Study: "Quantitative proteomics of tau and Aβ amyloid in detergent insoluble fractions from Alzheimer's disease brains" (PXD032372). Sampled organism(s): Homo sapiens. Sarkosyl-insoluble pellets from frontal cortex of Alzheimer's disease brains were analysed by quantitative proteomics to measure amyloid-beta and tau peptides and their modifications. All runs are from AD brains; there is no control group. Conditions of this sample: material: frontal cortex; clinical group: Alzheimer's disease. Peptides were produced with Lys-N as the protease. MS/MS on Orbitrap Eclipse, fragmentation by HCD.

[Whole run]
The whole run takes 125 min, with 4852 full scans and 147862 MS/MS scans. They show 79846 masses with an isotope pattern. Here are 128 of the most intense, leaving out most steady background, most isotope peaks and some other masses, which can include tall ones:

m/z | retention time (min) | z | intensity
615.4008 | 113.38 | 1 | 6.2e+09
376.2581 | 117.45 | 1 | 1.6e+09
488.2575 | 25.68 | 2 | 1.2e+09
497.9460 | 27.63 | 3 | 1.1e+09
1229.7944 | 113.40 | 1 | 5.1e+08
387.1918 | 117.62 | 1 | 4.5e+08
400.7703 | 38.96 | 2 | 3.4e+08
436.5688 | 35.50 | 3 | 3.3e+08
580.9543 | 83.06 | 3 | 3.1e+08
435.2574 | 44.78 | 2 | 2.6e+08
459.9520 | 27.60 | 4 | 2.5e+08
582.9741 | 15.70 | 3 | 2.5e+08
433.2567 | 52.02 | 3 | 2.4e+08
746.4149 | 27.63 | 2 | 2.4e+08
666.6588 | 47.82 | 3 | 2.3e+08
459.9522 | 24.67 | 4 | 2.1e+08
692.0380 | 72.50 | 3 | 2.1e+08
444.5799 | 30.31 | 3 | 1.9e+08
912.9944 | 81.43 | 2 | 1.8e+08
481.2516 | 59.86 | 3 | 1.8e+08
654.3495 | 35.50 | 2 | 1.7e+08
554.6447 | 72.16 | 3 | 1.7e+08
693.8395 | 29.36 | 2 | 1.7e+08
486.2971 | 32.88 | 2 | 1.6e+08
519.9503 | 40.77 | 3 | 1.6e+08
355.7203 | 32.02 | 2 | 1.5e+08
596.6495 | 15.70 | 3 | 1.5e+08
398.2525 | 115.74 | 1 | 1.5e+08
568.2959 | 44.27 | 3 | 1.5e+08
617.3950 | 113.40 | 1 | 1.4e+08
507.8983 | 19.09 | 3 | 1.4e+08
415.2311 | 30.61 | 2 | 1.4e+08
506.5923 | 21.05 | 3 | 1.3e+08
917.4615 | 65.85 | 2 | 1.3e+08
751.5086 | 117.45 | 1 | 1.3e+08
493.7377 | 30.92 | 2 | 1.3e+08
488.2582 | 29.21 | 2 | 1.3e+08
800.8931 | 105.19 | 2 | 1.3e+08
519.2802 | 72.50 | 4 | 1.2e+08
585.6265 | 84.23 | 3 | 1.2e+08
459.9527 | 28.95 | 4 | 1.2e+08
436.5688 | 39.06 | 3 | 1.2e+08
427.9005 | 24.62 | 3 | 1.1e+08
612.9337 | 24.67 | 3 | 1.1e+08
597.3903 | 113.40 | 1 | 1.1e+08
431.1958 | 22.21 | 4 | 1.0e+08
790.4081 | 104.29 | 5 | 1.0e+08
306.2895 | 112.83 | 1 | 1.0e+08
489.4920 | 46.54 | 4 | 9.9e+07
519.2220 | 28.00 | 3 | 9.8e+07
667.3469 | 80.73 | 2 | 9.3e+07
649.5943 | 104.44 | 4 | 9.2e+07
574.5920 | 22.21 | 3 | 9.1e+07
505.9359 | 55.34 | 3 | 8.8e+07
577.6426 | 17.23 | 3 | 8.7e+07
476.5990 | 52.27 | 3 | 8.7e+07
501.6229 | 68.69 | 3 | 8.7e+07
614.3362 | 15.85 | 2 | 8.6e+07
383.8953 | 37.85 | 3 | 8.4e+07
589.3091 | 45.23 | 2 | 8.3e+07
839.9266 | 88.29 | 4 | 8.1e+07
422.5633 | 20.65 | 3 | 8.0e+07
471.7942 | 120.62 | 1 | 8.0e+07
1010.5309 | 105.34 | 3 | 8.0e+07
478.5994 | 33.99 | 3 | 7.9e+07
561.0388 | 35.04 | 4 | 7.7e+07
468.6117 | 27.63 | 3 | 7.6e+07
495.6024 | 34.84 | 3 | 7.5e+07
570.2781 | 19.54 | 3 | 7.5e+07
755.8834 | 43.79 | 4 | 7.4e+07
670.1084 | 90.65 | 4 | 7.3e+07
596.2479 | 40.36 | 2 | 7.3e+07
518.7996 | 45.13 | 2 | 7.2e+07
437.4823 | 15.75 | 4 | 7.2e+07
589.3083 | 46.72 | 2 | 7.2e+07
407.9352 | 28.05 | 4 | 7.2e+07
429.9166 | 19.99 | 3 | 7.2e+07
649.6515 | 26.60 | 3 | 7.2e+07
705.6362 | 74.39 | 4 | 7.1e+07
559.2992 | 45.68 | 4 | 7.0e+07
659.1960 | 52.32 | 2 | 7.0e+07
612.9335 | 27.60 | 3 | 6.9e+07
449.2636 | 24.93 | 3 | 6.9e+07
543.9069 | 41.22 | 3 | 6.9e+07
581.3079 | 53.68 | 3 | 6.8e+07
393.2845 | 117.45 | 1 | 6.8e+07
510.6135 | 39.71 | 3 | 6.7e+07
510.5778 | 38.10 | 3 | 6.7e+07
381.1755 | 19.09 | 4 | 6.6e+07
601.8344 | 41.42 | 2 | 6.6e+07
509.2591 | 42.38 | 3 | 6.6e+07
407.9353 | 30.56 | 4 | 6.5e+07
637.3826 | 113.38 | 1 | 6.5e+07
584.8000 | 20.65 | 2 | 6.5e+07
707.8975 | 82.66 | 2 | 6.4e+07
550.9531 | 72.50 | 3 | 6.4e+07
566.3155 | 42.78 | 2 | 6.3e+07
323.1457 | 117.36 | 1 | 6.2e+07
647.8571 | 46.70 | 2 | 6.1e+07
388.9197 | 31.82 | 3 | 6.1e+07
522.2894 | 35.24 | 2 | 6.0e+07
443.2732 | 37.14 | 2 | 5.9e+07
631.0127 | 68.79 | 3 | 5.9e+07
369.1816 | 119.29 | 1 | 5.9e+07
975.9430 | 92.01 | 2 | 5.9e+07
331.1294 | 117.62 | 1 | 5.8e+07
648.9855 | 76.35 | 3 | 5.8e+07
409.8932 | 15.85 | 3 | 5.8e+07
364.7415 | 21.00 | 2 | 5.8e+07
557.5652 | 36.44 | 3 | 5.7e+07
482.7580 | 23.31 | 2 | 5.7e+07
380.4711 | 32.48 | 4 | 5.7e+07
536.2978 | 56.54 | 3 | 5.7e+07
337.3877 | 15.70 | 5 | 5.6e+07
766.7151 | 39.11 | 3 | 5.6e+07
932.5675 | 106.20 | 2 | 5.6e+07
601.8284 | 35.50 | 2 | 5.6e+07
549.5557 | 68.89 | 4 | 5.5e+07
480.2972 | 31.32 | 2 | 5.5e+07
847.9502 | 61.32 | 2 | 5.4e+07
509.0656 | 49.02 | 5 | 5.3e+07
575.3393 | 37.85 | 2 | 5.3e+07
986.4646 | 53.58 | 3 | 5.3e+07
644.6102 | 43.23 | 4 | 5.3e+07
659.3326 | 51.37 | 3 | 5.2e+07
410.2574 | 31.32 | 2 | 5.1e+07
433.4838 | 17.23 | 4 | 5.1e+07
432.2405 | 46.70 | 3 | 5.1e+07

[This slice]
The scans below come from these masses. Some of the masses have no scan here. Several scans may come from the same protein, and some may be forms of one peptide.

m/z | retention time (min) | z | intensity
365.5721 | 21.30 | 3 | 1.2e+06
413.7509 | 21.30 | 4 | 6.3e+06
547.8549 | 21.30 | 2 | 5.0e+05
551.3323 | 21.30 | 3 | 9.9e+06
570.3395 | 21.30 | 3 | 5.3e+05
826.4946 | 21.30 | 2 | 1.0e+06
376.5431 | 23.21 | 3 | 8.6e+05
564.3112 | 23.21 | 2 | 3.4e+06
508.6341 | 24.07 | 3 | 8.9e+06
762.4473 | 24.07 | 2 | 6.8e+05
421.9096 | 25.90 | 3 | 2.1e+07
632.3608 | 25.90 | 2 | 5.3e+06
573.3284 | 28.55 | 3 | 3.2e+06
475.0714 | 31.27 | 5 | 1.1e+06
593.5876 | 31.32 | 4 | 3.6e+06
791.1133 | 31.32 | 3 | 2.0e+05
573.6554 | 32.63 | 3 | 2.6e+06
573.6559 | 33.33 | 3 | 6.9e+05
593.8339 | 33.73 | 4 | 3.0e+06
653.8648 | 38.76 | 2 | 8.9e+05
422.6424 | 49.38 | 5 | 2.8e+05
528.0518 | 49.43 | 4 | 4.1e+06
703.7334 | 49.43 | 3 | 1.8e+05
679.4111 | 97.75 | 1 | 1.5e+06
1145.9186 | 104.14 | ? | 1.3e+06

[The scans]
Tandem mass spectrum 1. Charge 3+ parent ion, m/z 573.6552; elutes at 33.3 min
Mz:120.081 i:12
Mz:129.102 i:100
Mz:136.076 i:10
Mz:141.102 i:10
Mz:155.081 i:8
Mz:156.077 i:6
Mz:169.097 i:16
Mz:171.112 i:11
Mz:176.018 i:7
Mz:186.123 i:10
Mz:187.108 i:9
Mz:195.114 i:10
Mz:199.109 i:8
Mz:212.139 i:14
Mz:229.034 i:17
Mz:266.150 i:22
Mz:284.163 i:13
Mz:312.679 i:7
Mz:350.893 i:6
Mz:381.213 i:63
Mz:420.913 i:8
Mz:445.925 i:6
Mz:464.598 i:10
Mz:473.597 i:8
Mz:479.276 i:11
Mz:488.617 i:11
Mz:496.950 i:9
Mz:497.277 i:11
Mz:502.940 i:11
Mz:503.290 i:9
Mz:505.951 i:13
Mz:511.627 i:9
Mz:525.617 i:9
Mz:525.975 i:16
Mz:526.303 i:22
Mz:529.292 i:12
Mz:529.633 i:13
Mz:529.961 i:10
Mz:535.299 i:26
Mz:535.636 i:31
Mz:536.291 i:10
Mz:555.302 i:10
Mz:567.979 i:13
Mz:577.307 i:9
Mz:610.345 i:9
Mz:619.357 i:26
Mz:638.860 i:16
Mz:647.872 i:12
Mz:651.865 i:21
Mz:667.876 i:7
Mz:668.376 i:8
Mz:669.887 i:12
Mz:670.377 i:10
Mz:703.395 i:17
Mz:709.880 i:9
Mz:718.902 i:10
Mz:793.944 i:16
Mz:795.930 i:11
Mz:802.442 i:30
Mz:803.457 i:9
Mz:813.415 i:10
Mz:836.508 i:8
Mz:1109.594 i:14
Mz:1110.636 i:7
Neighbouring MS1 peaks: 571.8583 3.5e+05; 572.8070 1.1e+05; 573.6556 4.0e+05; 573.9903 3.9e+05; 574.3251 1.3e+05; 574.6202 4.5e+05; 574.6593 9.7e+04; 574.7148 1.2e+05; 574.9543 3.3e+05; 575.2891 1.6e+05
Candidate: KGQAN[Deamidated]ATRIPAKTPPAP 85%
Protein: Microtubule-associated protein tau (MAPT, P10636)
Identified fragments:
- b2-NH3+, 169.097
- b2+, 186.123
- y2+, 187.108
- y3-H2O+, 266.150
- y3+, 284.163
- y4+, 381.213
- b11++, 555.302
- precursor-NH3+++, 567.979
- y6+, 610.345
- b12++, 619.357
- y13++, 667.876
- y13++ isotope, 668.376
- b13++, 669.887
- y14++, 703.395
- b14-NH3++, 709.880
- b16-NH3++, 793.944
- y16++, 795.930
- b16++, 802.442
- b11+, 1109.594

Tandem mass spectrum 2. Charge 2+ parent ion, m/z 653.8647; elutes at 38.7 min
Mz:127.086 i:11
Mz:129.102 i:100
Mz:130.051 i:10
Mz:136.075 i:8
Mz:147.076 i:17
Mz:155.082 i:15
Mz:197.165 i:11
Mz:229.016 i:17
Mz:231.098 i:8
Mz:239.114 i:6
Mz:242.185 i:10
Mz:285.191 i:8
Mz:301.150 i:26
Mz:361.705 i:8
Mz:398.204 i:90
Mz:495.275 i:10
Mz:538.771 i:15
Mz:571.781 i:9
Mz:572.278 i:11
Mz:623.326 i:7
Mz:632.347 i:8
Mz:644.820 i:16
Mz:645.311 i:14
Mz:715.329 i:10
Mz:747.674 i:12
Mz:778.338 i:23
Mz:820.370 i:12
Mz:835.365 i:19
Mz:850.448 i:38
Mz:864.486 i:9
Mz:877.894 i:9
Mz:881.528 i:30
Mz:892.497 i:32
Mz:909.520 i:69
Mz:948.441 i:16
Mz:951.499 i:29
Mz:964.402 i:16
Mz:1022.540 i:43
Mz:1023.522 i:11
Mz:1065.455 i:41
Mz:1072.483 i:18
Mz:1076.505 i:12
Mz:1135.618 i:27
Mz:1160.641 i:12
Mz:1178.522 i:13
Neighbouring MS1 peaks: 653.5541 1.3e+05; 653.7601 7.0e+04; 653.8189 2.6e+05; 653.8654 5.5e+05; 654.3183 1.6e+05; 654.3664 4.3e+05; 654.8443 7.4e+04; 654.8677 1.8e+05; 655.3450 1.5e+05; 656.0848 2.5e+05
Candidate: [Carbamyl]-KIATPRGAAPPGQ 70% / K[Carbamyl]IATPRGAAPPGQ 15%
Protein: Microtubule-associated protein tau (MAPT, P10636)
Identified fragments (first sequence):
- PG-CO internal, 127.086
- y1-NH3+, 130.051
- y1+, 147.076
- PG internal, 155.082
- b2+, 285.191
- y3+, 301.150
- y4+, 398.204
- b10-NH3++, 495.275
- y9+, 850.448
- a9+, 881.528
- b9-NH3+, 892.497
- b9+, 909.520
- y10+, 951.499
- y11+, 1022.540
- y12+, 1135.618
- b12+, 1160.641

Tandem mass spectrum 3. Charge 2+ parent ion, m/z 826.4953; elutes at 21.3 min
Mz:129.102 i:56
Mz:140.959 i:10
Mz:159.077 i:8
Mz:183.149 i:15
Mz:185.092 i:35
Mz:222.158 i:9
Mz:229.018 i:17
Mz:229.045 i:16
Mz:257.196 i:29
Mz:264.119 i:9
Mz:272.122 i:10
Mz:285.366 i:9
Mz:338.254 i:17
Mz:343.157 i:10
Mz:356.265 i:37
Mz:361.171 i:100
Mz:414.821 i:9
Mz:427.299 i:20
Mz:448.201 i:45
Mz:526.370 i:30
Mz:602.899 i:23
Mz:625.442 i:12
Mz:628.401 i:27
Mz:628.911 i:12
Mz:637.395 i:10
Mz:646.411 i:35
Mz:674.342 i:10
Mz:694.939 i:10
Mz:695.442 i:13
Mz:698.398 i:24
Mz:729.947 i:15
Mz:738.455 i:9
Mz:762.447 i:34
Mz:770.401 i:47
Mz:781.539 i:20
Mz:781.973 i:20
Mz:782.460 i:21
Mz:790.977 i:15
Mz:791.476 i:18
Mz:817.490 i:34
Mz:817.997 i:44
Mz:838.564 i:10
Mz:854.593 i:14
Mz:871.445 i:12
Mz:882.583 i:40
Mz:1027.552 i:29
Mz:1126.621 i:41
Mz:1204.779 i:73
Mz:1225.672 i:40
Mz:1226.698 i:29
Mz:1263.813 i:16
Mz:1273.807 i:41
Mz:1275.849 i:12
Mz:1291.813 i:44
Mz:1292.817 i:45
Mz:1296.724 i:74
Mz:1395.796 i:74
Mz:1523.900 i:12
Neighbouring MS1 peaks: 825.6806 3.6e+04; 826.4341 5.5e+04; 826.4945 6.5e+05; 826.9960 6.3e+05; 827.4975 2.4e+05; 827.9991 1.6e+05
Candidate: KKVAVVRTPPKSPSSA 99%
Protein: Microtubule-associated protein tau (MAPT, P10636)
Identified fragments:
- y2-H2O+, 159.077
- SP internal, 185.092
- b2+, 257.196
- y3+, 264.119
- SPS internal, 272.122
- b3-H2O+, 338.254
- y4-H2O+, 343.157
- b3+, 356.265
- y4+, 361.171
- b4+, 427.299
- y5+, 448.201
- b5+, 526.370
- b11++, 602.899
- b6+, 625.442
- b12++, 646.411
- b13++, 694.939
- b13++ isotope, 695.442
- y14++, 698.398
- b14-NH3++, 729.947
- b14++, 738.455
- y15++, 762.447
- y8+, 770.401
- b7+, 781.539
- b15++, 781.973
- precursor-H2O++, 817.490
- precursor-H2O++ isotope, 817.997
- a8+, 854.593
- y9+, 871.445
- b8+, 882.583
- y10+, 1027.552
- y11+, 1126.621
- b11+, 1204.779
- y12+, 1225.672
- b12-H2O+, 1273.807
- b12+, 1291.813
- b12+ isotope, 1292.817
- y13+, 1296.724
- y14+, 1395.796
- y15+, 1523.900

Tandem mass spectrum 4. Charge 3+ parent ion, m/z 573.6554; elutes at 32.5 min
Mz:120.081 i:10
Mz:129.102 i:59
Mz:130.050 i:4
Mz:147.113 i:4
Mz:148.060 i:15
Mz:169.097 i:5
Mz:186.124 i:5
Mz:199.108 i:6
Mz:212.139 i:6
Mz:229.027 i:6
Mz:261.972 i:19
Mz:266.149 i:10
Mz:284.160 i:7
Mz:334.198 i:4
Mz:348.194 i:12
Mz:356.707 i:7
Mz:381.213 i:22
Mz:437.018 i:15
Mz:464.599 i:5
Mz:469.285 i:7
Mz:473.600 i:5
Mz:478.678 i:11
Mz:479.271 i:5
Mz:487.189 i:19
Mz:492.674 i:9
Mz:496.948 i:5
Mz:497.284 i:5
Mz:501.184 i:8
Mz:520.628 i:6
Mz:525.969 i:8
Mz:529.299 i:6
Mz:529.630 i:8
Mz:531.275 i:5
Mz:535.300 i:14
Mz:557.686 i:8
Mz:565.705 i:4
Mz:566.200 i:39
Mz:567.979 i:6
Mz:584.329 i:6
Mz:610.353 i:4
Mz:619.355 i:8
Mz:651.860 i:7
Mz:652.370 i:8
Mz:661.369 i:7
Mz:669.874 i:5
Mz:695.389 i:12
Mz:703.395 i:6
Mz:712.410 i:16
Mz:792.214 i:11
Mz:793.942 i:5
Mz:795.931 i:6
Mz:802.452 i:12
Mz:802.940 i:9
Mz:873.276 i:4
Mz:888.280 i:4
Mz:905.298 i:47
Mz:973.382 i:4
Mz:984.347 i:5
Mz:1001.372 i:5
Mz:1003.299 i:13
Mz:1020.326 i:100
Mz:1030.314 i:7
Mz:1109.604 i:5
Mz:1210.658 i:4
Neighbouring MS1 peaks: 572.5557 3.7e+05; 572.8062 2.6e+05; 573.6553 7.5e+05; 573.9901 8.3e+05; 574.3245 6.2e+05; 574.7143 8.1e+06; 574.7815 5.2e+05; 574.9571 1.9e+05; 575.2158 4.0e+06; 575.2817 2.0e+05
Same precursor as scan 1. The peaks in common include that scan's b12++, b13++, b16++, y3+, y4+, y6+, y14++ and y16++.
Candidate: KGQAN[Deamidated]ATRIPAKTPPAP 75%
Protein: Microtubule-associated protein tau (MAPT, P10636), if the peptide is right
Identified fragments:
- b2-NH3+, 169.097
- b2+, 186.124
- y3-H2O+, 266.149
- y3+, 284.160
- y4+, 381.213
- precursor-NH3+++, 567.979
- y6+, 610.353
- b12++, 619.355
- b13-NH3++, 661.369
- b13++, 669.874
- y14++, 703.395
- b16-NH3++, 793.942
- y16++, 795.931
- b16++, 802.452
- b11+, 1109.604

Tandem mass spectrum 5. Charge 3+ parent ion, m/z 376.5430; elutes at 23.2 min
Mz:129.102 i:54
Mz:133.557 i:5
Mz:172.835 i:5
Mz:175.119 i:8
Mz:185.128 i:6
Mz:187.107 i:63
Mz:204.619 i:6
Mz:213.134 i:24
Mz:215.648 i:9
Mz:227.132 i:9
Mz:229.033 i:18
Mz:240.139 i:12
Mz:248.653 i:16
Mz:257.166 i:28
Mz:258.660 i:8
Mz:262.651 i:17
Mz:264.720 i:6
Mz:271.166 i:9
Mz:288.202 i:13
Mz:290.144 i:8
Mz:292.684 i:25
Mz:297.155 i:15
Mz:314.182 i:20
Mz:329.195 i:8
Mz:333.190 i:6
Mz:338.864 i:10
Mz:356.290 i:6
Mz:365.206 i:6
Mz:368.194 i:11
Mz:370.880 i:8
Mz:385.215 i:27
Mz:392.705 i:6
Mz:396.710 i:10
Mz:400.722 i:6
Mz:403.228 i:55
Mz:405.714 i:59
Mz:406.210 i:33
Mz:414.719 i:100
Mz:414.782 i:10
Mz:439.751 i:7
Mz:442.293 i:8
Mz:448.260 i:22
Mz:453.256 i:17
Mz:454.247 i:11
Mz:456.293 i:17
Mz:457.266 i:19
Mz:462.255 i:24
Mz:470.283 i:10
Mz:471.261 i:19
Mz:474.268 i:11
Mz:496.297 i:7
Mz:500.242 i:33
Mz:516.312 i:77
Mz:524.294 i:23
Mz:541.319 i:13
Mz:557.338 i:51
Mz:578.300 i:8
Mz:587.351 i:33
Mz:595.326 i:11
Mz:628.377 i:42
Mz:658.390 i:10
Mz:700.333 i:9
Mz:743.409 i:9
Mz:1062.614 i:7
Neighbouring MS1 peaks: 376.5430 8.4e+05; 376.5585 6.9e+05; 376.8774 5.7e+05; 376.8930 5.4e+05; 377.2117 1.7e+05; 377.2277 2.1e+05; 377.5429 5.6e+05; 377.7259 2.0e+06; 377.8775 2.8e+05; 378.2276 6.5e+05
Candidate: KGQAN[Deamidated]ATRIPA 99%
Protein: Microtubule-associated protein tau (MAPT, P10636)
Identified fragments:
- y2+, 187.107
- b3-NH3+, 297.155
- b3+, 314.182
- ATR internal, 329.195
- b4-NH3+, 368.194
- b4+, 385.215
- b8-H2O++, 405.714
- b8-NH3++, 406.210
- b8++, 414.719
- y4+, 456.293
- b9-H2O++, 462.255
- b9++, 471.261
- b5+, 500.242
- y5+, 557.338
- y6+, 628.377
- y7+, 743.409

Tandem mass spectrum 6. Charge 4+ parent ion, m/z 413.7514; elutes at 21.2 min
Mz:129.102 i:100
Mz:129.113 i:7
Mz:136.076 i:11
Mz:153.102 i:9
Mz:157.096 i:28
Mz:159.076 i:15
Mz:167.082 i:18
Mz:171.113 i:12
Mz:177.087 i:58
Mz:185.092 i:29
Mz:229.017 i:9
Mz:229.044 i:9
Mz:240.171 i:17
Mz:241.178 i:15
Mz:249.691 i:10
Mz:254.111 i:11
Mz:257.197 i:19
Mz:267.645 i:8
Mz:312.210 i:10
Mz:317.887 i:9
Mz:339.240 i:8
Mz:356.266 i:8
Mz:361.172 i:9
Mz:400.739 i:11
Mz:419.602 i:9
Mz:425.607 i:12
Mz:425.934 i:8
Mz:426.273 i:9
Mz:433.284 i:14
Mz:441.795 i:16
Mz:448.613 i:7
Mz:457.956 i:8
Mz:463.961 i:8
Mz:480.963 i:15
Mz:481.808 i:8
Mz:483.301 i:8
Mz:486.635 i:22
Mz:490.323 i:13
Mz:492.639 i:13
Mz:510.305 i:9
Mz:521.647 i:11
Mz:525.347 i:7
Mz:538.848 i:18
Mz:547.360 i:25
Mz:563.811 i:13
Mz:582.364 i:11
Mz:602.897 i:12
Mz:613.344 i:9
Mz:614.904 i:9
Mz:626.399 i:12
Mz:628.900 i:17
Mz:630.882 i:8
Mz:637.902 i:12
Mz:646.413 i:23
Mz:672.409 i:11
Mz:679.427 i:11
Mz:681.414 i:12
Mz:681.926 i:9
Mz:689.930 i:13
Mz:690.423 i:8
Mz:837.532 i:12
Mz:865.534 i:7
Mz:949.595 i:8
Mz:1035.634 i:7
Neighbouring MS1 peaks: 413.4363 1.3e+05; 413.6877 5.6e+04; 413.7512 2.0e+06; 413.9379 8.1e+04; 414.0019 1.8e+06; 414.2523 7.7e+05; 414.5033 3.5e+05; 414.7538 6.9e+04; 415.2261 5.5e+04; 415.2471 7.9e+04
The same neutral mass as scan 3, in a different charge state and at about the same time. Shared peaks include that scan's b2+, b3+, b11++, b12++ and y4+.
Candidate: KKVAVVRTPPKSPSSA 99%
Protein: Microtubule-associated protein tau (MAPT, P10636)
Identified fragments:
- b2++, 129.102
- R immonium, 129.113
- SP-CO internal, 157.096
- y2-H2O+, 159.076
- SP-H2O internal, 167.082
- VA internal, 171.113
- y2+, 177.087
- SP internal, 185.092
- b2-NH3+, 240.171
- b2+, 257.197
- b3-NH3+, 339.240
- b3+, 356.266
- y4+, 361.172
- b8-NH3++, 433.284
- b8++, 441.795
- b9-NH3++, 481.808
- b9++, 490.323
- b14+++, 492.639
- b15+++, 521.647
- b10++, 538.848
- y11++, 563.811
- b11++, 602.897
- y12++, 613.344
- b12-NH3++, 637.902
- b12++, 646.413

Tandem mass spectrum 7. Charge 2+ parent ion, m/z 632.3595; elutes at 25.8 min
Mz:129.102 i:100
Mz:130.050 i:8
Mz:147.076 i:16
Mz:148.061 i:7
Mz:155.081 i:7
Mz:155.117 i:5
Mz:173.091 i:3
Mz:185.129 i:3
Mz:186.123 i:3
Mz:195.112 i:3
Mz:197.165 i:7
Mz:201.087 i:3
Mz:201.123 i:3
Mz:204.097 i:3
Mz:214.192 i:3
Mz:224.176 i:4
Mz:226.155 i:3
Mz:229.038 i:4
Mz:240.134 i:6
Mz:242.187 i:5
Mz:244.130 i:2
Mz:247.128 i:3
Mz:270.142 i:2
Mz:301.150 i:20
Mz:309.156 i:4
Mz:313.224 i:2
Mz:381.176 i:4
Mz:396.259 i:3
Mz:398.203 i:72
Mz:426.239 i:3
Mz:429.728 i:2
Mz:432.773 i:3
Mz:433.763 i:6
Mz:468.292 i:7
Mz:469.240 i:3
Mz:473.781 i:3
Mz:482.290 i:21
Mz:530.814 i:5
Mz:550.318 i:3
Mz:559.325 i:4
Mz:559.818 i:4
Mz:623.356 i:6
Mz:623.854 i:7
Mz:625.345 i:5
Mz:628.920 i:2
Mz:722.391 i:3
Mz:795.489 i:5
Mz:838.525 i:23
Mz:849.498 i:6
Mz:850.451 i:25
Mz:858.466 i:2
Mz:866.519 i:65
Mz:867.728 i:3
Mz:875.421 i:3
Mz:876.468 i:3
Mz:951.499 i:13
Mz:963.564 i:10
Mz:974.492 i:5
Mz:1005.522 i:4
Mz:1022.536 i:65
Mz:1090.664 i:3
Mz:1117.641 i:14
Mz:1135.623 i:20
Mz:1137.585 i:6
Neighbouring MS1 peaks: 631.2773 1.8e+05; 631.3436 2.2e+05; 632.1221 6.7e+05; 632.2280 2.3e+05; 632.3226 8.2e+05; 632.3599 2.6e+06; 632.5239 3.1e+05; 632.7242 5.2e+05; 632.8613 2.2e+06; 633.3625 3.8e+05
Candidate: KIATPRGAAPPGQ 99%
Protein: Microtubule-associated protein tau (MAPT, P10636)
Identified fragments:
- y1-NH3+, 130.050
- y1+, 147.076
- PG internal, 155.081
- AT internal, 173.091
- IA internal, 185.129
- PP internal, 195.112
- y2+, 204.097
- a2+, 214.192
- b2-H2O+, 224.176
- AAP internal, 240.134
- b2+, 242.187
- ATP internal, 270.142
- y3+, 301.150
- b3+, 313.224
- y4-NH3+, 381.176
- b4-H2O+, 396.259
- y4+, 398.203
- b9++, 433.763
- y5+, 469.240
- b10-NH3++, 473.781
- b10++, 482.290
- b11++, 530.814
- b12-H2O++, 550.318
- b12++, 559.325
- precursor-H2O++, 623.356
- precursor-H2O++ isotope, 623.854
- b8+, 795.489
- a9+, 838.525
- b9-NH3+, 849.498
- y9+, 850.451
- b9+, 866.519
- y10+, 951.499
- b10+, 963.564
- y11+, 1022.536
- b12+, 1117.641
- y12+, 1135.623

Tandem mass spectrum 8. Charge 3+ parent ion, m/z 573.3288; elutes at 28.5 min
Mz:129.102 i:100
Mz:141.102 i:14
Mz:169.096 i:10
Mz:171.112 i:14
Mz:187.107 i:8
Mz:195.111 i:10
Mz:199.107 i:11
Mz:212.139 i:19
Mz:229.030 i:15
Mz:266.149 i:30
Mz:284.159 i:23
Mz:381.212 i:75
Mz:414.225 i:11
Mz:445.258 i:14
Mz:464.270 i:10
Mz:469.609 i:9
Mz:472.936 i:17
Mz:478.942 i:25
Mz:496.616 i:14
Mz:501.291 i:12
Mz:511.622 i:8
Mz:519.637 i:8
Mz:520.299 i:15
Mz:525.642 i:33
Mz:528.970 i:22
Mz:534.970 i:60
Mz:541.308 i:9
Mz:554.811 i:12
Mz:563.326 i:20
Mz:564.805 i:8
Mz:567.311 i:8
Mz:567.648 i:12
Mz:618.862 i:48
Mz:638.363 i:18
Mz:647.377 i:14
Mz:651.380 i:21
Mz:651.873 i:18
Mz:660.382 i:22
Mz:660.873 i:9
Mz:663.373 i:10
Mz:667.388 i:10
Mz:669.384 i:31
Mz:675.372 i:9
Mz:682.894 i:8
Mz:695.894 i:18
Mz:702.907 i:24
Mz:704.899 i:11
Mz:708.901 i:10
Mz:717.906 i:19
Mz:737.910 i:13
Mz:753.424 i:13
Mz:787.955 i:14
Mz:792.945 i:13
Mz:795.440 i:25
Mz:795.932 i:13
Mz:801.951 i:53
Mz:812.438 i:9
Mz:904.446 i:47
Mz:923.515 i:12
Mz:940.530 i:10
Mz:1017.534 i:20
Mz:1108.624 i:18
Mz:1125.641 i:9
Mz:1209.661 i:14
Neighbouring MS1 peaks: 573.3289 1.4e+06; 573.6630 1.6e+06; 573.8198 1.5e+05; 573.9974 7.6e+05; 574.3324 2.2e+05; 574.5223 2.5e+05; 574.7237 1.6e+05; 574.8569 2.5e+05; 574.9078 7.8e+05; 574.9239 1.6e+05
Compared with scan 1, the neutral mass is about 0.98 Da lighter. Shared peaks include scan 1's y2+, y3+ and y4+. Shifted by that mass, divided by the ion's charge: that scan's b11+ to 1108.624, b11++ to 554.811, b12++ to 618.862, b13++ to 669.384, b16++ to 801.951.
Candidate: KGQANATRIPAKTPPAP 99%
Protein: Microtubule-associated protein tau (MAPT, P10636)
Identified fragments:
- b2-NH3+, 169.096
- y2+, 187.107
- y3-H2O+, 266.149
- y3+, 284.159
- y4+, 381.212
- b8++, 414.225
- y15+++, 511.622
- b11++, 554.811
- precursor-NH3+++, 567.648
- b12++, 618.862
- b13-H2O++, 660.382
- b13-NH3++, 660.873
- y7-H2O+, 663.373
- y13++, 667.388
- b13++, 669.384
- y14++, 702.907
- b14-H2O++, 708.901
- b14++, 717.906
- b16-H2O++, 792.945
- y16++, 795.440
- b16++, 801.951
- b9-NH3+, 923.515
- b9+, 940.530
- b11+, 1108.624

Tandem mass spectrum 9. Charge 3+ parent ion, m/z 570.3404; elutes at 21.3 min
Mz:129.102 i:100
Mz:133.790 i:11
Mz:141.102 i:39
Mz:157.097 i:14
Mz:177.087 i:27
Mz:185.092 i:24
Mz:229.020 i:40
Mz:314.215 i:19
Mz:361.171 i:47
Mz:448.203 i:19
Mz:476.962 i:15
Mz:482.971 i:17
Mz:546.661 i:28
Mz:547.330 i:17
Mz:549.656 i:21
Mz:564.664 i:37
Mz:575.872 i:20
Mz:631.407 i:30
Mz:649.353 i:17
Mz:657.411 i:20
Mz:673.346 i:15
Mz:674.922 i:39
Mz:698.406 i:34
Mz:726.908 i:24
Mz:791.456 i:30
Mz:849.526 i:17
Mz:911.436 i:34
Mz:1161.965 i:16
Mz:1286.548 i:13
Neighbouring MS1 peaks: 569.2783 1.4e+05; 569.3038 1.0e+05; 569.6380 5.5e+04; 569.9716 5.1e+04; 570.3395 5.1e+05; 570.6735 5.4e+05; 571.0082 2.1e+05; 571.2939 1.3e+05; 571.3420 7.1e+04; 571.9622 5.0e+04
Candidate: KK[Carbamidomethyl]VAVVRTPPKSPSSA 30%
Protein: Microtubule-associated protein tau (MAPT, P10636), if the peptide is right
Identified fragments:
- y2+, 177.087
- b2+, 314.215
- y4+, 361.171
- y5+, 448.203
- precursor-NH3+++, 564.664
- b11++, 631.407
- y7+, 673.346
- b12++, 674.922
- y14++, 698.406

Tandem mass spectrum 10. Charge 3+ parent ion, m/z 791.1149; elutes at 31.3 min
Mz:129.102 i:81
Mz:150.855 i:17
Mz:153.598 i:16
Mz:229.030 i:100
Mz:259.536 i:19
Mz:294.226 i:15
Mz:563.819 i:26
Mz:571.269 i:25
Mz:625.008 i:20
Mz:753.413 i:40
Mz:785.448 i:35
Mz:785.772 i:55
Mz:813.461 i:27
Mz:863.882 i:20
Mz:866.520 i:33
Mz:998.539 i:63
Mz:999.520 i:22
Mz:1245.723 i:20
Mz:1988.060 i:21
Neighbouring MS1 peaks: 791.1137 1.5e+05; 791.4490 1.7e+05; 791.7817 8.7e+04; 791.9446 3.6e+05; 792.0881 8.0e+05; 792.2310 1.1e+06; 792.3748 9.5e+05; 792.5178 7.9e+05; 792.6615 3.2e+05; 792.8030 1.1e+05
Candidate: KIATPRGAAPPGQKGQANATRIPA 60%
Protein: Microtubule-associated protein tau (MAPT, P10636), if the peptide is right
Identified fragments:
- y11++, 563.819
- y15++, 753.413
- precursor-NH3+++, 785.448
- y8+, 813.461
- b9+, 866.520
- y10+, 998.539

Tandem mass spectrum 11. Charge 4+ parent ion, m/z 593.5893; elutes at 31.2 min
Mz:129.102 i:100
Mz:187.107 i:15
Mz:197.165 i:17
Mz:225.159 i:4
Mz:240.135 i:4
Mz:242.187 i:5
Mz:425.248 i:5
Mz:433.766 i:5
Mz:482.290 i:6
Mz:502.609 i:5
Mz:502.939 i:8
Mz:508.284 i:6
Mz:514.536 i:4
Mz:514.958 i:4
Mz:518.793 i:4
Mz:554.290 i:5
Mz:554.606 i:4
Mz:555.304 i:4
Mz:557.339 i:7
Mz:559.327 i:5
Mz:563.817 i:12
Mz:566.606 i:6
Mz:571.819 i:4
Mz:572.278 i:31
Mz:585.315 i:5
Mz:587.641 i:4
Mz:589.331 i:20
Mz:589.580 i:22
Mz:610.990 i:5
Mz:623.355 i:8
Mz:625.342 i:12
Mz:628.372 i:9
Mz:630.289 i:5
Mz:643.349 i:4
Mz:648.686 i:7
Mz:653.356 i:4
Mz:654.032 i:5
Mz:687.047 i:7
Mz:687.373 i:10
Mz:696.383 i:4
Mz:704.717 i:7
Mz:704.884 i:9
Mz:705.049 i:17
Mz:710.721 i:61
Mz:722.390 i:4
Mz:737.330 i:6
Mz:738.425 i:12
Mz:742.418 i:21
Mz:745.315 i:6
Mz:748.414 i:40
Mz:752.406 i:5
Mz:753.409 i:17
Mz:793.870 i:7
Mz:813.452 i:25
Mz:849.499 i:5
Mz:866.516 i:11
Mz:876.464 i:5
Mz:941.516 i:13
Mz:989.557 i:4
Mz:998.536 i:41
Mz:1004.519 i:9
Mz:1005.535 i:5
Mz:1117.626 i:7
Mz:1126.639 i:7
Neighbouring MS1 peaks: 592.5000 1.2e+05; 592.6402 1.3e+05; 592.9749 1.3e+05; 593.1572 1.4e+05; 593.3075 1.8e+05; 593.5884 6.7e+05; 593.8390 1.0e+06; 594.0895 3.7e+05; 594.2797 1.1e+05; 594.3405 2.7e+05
Against scan 7, this peptide measures about 1107.62 Da heavier. Shared peaks include scan 7's b2+, b9+, b9++, b10++ and b12++.
Candidate: KIATPRGAAPPGQKGQANATRIPA 99%
Protein: Microtubule-associated protein tau (MAPT, P10636)
Identified fragments:
- y2+, 187.107
- b2-NH3+, 225.159
- AAP internal, 240.135
- b2+, 242.187
- b9-NH3++, 425.248
- b9++, 433.766
- b10++, 482.290
- y15+++, 502.609
- y15+++ isotope, 502.939
- PPGQK internal, 508.284
- y11-NH3++, 555.304
- y5+, 557.339
- b12++, 559.327
- y11++, 563.817
- precursor-NH3++++, 589.331
- precursor-NH3++++ isotope, 589.580
- b13++, 623.355
- y6+, 628.372
- y20+++, 653.356
- y21+++, 687.047
- y14++, 704.884
- y22+++, 710.721
- y7+, 742.418
- y23+++, 748.414
- y15++, 753.409
- y8+, 813.452
- b9-NH3+, 849.499
- b9+, 866.516
- y9+, 941.516
- y10+, 998.536
- y11+, 1126.639

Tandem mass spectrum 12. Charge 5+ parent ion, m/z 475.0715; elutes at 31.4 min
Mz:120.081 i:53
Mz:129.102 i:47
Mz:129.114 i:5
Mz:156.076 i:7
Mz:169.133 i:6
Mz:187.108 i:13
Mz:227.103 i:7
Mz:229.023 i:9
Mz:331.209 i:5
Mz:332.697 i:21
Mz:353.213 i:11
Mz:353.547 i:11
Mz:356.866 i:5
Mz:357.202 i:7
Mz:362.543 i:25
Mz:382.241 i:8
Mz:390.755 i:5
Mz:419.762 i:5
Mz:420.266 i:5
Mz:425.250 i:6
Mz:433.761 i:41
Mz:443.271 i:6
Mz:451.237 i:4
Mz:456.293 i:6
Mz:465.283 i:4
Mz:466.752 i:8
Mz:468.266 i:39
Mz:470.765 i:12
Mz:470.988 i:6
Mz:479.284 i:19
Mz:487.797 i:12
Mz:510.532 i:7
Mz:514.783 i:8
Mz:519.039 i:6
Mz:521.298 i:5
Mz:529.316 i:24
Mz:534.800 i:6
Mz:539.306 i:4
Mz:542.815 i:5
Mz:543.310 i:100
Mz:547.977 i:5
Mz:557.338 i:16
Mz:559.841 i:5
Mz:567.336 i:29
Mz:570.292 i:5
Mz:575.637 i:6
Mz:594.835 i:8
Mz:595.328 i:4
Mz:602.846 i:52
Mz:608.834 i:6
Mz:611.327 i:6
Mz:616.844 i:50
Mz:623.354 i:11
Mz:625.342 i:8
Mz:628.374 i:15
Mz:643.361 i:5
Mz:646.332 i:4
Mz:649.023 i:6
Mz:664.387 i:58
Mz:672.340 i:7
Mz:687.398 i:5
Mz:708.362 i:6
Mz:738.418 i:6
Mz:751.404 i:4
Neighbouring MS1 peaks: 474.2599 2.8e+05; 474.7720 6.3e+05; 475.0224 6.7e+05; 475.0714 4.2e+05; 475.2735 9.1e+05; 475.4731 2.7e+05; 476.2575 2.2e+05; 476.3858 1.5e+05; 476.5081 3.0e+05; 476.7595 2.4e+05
The same neutral mass as scan 11, at another charge and at about the same time. Recurring here: scan 11's b9++, b13++, y2+, y5+ and y6+.
Candidate: KIATPRGAAPPGQKGQANATRIPA 90%
Protein: Microtubule-associated protein tau (MAPT, P10636)
Identified fragments:
- R immonium, 129.114
- y2+, 187.108
- b9-NH3++, 425.250
- b9++, 433.761
- y4+, 456.293
- y5+, 557.338
- b13++, 623.354
- y6+, 628.374
- b14++, 687.398

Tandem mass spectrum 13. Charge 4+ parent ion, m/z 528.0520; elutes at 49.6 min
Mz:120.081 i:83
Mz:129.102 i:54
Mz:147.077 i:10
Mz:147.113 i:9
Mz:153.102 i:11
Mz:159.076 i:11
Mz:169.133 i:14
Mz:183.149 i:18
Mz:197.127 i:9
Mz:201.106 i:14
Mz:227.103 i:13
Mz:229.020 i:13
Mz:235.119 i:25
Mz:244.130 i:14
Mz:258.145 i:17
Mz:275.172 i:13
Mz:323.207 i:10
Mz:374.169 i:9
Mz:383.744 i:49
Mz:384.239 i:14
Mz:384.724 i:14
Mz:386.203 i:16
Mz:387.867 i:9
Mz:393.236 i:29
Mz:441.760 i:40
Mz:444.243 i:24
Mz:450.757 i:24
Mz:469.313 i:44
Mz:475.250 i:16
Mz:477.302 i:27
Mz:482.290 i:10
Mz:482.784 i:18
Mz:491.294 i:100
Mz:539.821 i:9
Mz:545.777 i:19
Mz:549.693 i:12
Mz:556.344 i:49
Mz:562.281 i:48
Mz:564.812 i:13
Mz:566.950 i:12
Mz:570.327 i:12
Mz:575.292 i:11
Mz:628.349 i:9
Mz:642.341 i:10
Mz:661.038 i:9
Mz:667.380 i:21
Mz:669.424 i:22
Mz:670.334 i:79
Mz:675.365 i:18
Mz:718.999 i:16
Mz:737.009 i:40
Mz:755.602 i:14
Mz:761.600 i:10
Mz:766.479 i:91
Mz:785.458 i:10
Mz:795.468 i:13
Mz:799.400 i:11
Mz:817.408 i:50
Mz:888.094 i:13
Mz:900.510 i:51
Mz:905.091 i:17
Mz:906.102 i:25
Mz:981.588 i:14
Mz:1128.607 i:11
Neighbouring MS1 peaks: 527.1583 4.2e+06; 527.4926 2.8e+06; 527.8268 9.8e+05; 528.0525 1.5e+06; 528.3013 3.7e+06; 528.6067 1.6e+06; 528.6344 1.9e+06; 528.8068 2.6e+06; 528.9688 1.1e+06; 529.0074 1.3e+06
Candidate: KSRLQTAPVPMPDLKNVKS 90%
Protein: Microtubule-associated protein tau (MAPT, P10636)
Identified fragments:
- b7-NH3++, 384.724
- b7++, 393.236
- b8++, 441.760
- y8++, 450.757
- b9-H2O++, 482.290
- b9-NH3++, 482.784
- b9++, 491.294
- b10++, 539.821
- y10++, 564.812
- y18+++, 661.038
- PDLKNV internal, 667.380
- b7+, 785.458
- y8+, 900.510
- b9+, 981.588
- y10+, 1128.607
Probably co-isolated: KESVPEFPLSPPKK, charge 3, m/z 528.30; its peaks: y1+ 147.113, b2+ 258.145, b4+ 444.243, y4+ 469.313, y5+ 556.344, y6+ 669.424, y7+ 766.479, b7+ 817.408

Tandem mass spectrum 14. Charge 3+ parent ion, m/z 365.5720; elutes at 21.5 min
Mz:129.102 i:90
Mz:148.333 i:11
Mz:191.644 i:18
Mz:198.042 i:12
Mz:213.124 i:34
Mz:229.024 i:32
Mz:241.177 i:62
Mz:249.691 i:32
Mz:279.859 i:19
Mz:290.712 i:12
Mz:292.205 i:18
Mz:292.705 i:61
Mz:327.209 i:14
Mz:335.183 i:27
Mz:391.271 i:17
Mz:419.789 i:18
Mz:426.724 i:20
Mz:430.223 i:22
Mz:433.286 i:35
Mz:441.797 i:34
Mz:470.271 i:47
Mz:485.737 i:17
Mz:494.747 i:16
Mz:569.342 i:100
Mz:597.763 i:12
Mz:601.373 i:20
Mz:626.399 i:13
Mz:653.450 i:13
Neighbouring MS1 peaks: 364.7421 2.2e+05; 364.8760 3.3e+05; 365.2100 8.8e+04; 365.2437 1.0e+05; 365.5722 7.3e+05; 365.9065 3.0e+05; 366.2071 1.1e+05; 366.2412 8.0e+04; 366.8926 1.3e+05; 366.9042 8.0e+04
Compared with scan 3, the neutral mass is about 557.28 Da lighter. Shifted by that mass: that scan's y8+ to 213.124 (y2+ here), y10+ to 470.271 (y4+ here), y11+ to 569.342 (y5+ here).
Candidate: KKVAVVRTPP 99%
Protein: Microtubule-associated protein tau (MAPT, P10636)
Identified fragments:
- b2++, 129.102
- y2+, 213.124
- b7++, 391.271
- b8-NH3++, 433.286
- b8++, 441.797
- y4+, 470.271
- y5+, 569.342

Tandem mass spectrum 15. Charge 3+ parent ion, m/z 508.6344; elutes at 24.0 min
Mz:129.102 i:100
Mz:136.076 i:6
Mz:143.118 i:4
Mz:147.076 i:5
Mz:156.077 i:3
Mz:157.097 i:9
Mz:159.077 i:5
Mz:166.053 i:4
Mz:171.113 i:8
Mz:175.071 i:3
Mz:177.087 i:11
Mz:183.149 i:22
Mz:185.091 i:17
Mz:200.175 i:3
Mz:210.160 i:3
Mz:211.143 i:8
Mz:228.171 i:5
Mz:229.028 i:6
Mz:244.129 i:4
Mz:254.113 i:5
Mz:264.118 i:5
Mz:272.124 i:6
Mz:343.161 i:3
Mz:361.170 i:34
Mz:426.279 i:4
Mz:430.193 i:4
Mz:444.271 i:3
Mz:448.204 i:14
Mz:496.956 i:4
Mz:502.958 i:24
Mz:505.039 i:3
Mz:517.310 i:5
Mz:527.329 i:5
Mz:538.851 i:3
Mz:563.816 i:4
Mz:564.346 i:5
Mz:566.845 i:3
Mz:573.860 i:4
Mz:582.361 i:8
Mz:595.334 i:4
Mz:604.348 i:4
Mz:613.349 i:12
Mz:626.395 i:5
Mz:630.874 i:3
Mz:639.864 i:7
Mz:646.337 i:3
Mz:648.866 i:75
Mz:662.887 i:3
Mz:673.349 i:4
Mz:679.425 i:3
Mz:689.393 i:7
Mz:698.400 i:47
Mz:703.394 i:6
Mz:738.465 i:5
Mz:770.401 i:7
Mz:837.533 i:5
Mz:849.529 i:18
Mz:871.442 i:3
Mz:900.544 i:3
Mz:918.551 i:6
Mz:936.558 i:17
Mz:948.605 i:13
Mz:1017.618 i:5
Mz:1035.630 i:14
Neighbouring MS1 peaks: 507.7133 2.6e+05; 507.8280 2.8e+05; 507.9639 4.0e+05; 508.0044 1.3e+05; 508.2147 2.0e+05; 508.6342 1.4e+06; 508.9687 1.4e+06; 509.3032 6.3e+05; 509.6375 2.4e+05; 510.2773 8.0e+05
Relative to scan 3, this peptide measures about 128.09 Da lighter. Shared peaks include scan 3's y3+, y4+, y5+, y8+, y9+ and y14++. Shifted by that mass, divided by the ion's charge: that scan's b3+ to 228.171 (b2+ here), b11++ to 538.851 (b10++ here), b12++ to 582.361 (b11++ here).
Candidate: KVAVVRTPPKSPSSA 99%
Protein: Microtubule-associated protein tau (MAPT, P10636)
Identified fragments:
- VA-CO internal, 143.118
- SS-CO internal, 147.076
- SP-CO internal, 157.097
- y2-H2O+, 159.077
- VA internal, 171.113
- SS internal, 175.071
- y2+, 177.087
- SP internal, 185.091
- a2+, 200.175
- b2-H2O+, 210.160
- b2-NH3+, 211.143
- b2+, 228.171
- SPS-H2O internal, 254.113
- y3+, 264.118
- SPS internal, 272.124
- y4-H2O+, 343.161
- y4+, 361.170
- b8++, 426.279
- y5-H2O+, 430.193
- y5+, 448.204
- precursor-NH3+++, 502.958
- b10++, 538.851
- y11++, 563.816
- b11-NH3++, 573.860
- b11++, 582.361
- y12-H2O++, 604.348
- y12++, 613.349
- y13-H2O++, 639.864
- y13++, 648.866
- y7+, 673.349
- y14-H2O++, 689.393
- y14++, 698.400
- y8+, 770.401
- y9+, 871.442
- b9+, 948.605

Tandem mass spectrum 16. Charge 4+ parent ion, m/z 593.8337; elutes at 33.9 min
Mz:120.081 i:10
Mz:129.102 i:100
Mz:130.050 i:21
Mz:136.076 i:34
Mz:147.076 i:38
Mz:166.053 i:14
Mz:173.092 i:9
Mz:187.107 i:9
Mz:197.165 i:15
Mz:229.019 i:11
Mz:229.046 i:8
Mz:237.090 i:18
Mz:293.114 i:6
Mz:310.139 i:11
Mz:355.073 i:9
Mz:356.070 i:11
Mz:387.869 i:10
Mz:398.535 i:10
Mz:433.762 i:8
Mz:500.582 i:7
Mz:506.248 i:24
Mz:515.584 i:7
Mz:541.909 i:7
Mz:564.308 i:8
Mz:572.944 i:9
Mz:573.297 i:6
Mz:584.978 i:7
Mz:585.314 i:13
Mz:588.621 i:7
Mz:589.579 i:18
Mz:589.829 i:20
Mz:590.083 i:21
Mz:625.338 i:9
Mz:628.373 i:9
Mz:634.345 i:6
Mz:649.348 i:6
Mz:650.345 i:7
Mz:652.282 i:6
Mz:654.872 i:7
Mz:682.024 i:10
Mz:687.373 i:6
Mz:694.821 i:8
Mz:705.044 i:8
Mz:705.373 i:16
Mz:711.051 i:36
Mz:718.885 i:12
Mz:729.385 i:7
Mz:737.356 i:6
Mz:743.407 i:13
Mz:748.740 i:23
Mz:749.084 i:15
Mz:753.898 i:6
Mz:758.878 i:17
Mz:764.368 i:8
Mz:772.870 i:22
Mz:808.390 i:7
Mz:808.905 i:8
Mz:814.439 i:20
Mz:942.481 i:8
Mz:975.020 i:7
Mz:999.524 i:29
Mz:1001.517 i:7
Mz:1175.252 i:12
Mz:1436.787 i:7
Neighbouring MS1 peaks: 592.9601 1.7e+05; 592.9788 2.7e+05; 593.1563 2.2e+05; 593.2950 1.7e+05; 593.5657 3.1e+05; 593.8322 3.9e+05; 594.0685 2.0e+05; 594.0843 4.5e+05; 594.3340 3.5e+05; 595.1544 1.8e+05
Relative to scan 11, this peptide measures about 0.98 Da heavier. Recurring here: scan 11's b9++, y2+ and y6+. Moved by the same mass, divided by the ion's charge: that scan's y7+ to 743.407, y8+ to 814.439, y10+ to 999.524, y11++ to 564.308, y14++ to 705.373.
Candidate: KIATPRGAAPPGQKGQAN[Deamidated]ATRIPA 90%
Protein: Microtubule-associated protein tau (MAPT, P10636)
Identified fragments:
- y2+, 187.107
- b9++, 433.762
- y11++, 564.308
- precursor-NH3++++, 589.579
- precursor-NH3++++ isotope, 589.829
- precursor-NH3++++ 2nd isotope, 590.083
- y6+, 628.373
- y21+++, 687.373
- y14++, 705.373
- y22+++, 711.051
- y7+, 743.407
- y23+++, 748.740
- y15++, 753.898
- y8+, 814.439
- y10+, 999.524

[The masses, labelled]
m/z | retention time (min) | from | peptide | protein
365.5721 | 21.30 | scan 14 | KKVAVVRTPP | MAPT
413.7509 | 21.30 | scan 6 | KKVAVVRTPPKSPSSA | MAPT
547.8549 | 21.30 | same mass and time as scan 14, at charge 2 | KKVAVVRTPP | MAPT
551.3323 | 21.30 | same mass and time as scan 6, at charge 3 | KKVAVVRTPPKSPSSA | MAPT
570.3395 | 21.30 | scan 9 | KK[Carbamidomethyl]VAVVRTPPKSPSSA (only a guess) | MAPT, if the peptide is right
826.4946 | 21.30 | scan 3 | KKVAVVRTPPKSPSSA | MAPT
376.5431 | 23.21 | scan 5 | KGQAN[Deamidated]ATRIPA | MAPT
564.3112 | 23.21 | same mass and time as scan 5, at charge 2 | KGQAN[Deamidated]ATRIPA | MAPT
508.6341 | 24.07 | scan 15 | KVAVVRTPPKSPSSA | MAPT
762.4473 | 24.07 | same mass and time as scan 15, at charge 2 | KVAVVRTPPKSPSSA | MAPT
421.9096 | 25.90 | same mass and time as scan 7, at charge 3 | KIATPRGAAPPGQ | MAPT
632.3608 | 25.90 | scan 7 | KIATPRGAAPPGQ | MAPT
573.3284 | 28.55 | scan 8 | KGQANATRIPAKTPPAP | MAPT
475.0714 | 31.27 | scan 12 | KIATPRGAAPPGQKGQANATRIPA | MAPT
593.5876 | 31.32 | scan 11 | KIATPRGAAPPGQKGQANATRIPA | MAPT
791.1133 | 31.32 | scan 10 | KIATPRGAAPPGQKGQANATRIPA (uncertain) | MAPT, if the peptide is right
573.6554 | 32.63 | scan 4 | KGQAN[Deamidated]ATRIPAKTPPAP (uncertain) | MAPT, if the peptide is right
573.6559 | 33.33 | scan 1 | KGQAN[Deamidated]ATRIPAKTPPAP | MAPT
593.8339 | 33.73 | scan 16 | KIATPRGAAPPGQKGQAN[Deamidated]ATRIPA | MAPT
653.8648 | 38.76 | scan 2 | [Carbamyl]-KIATPRGAAPPGQ (site uncertain) | MAPT
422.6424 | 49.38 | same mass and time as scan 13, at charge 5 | KSRLQTAPVPMPDLKNVKS | MAPT
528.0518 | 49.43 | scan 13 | KSRLQTAPVPMPDLKNVKS | MAPT
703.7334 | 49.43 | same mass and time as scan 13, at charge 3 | KSRLQTAPVPMPDLKNVKS | MAPT
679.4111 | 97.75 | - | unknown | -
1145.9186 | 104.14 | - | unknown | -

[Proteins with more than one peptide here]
- Scans 1, 2, 3, 5, 6, 7, 8, 11, 12, 13, 14, 15 and 16: 8 peptides of Microtubule-associated protein tau (MAPT, P10636). These scans cover residues 467-496 and 541-575 of its 758 residues. Scans 4, 9 and 10 may belong here too.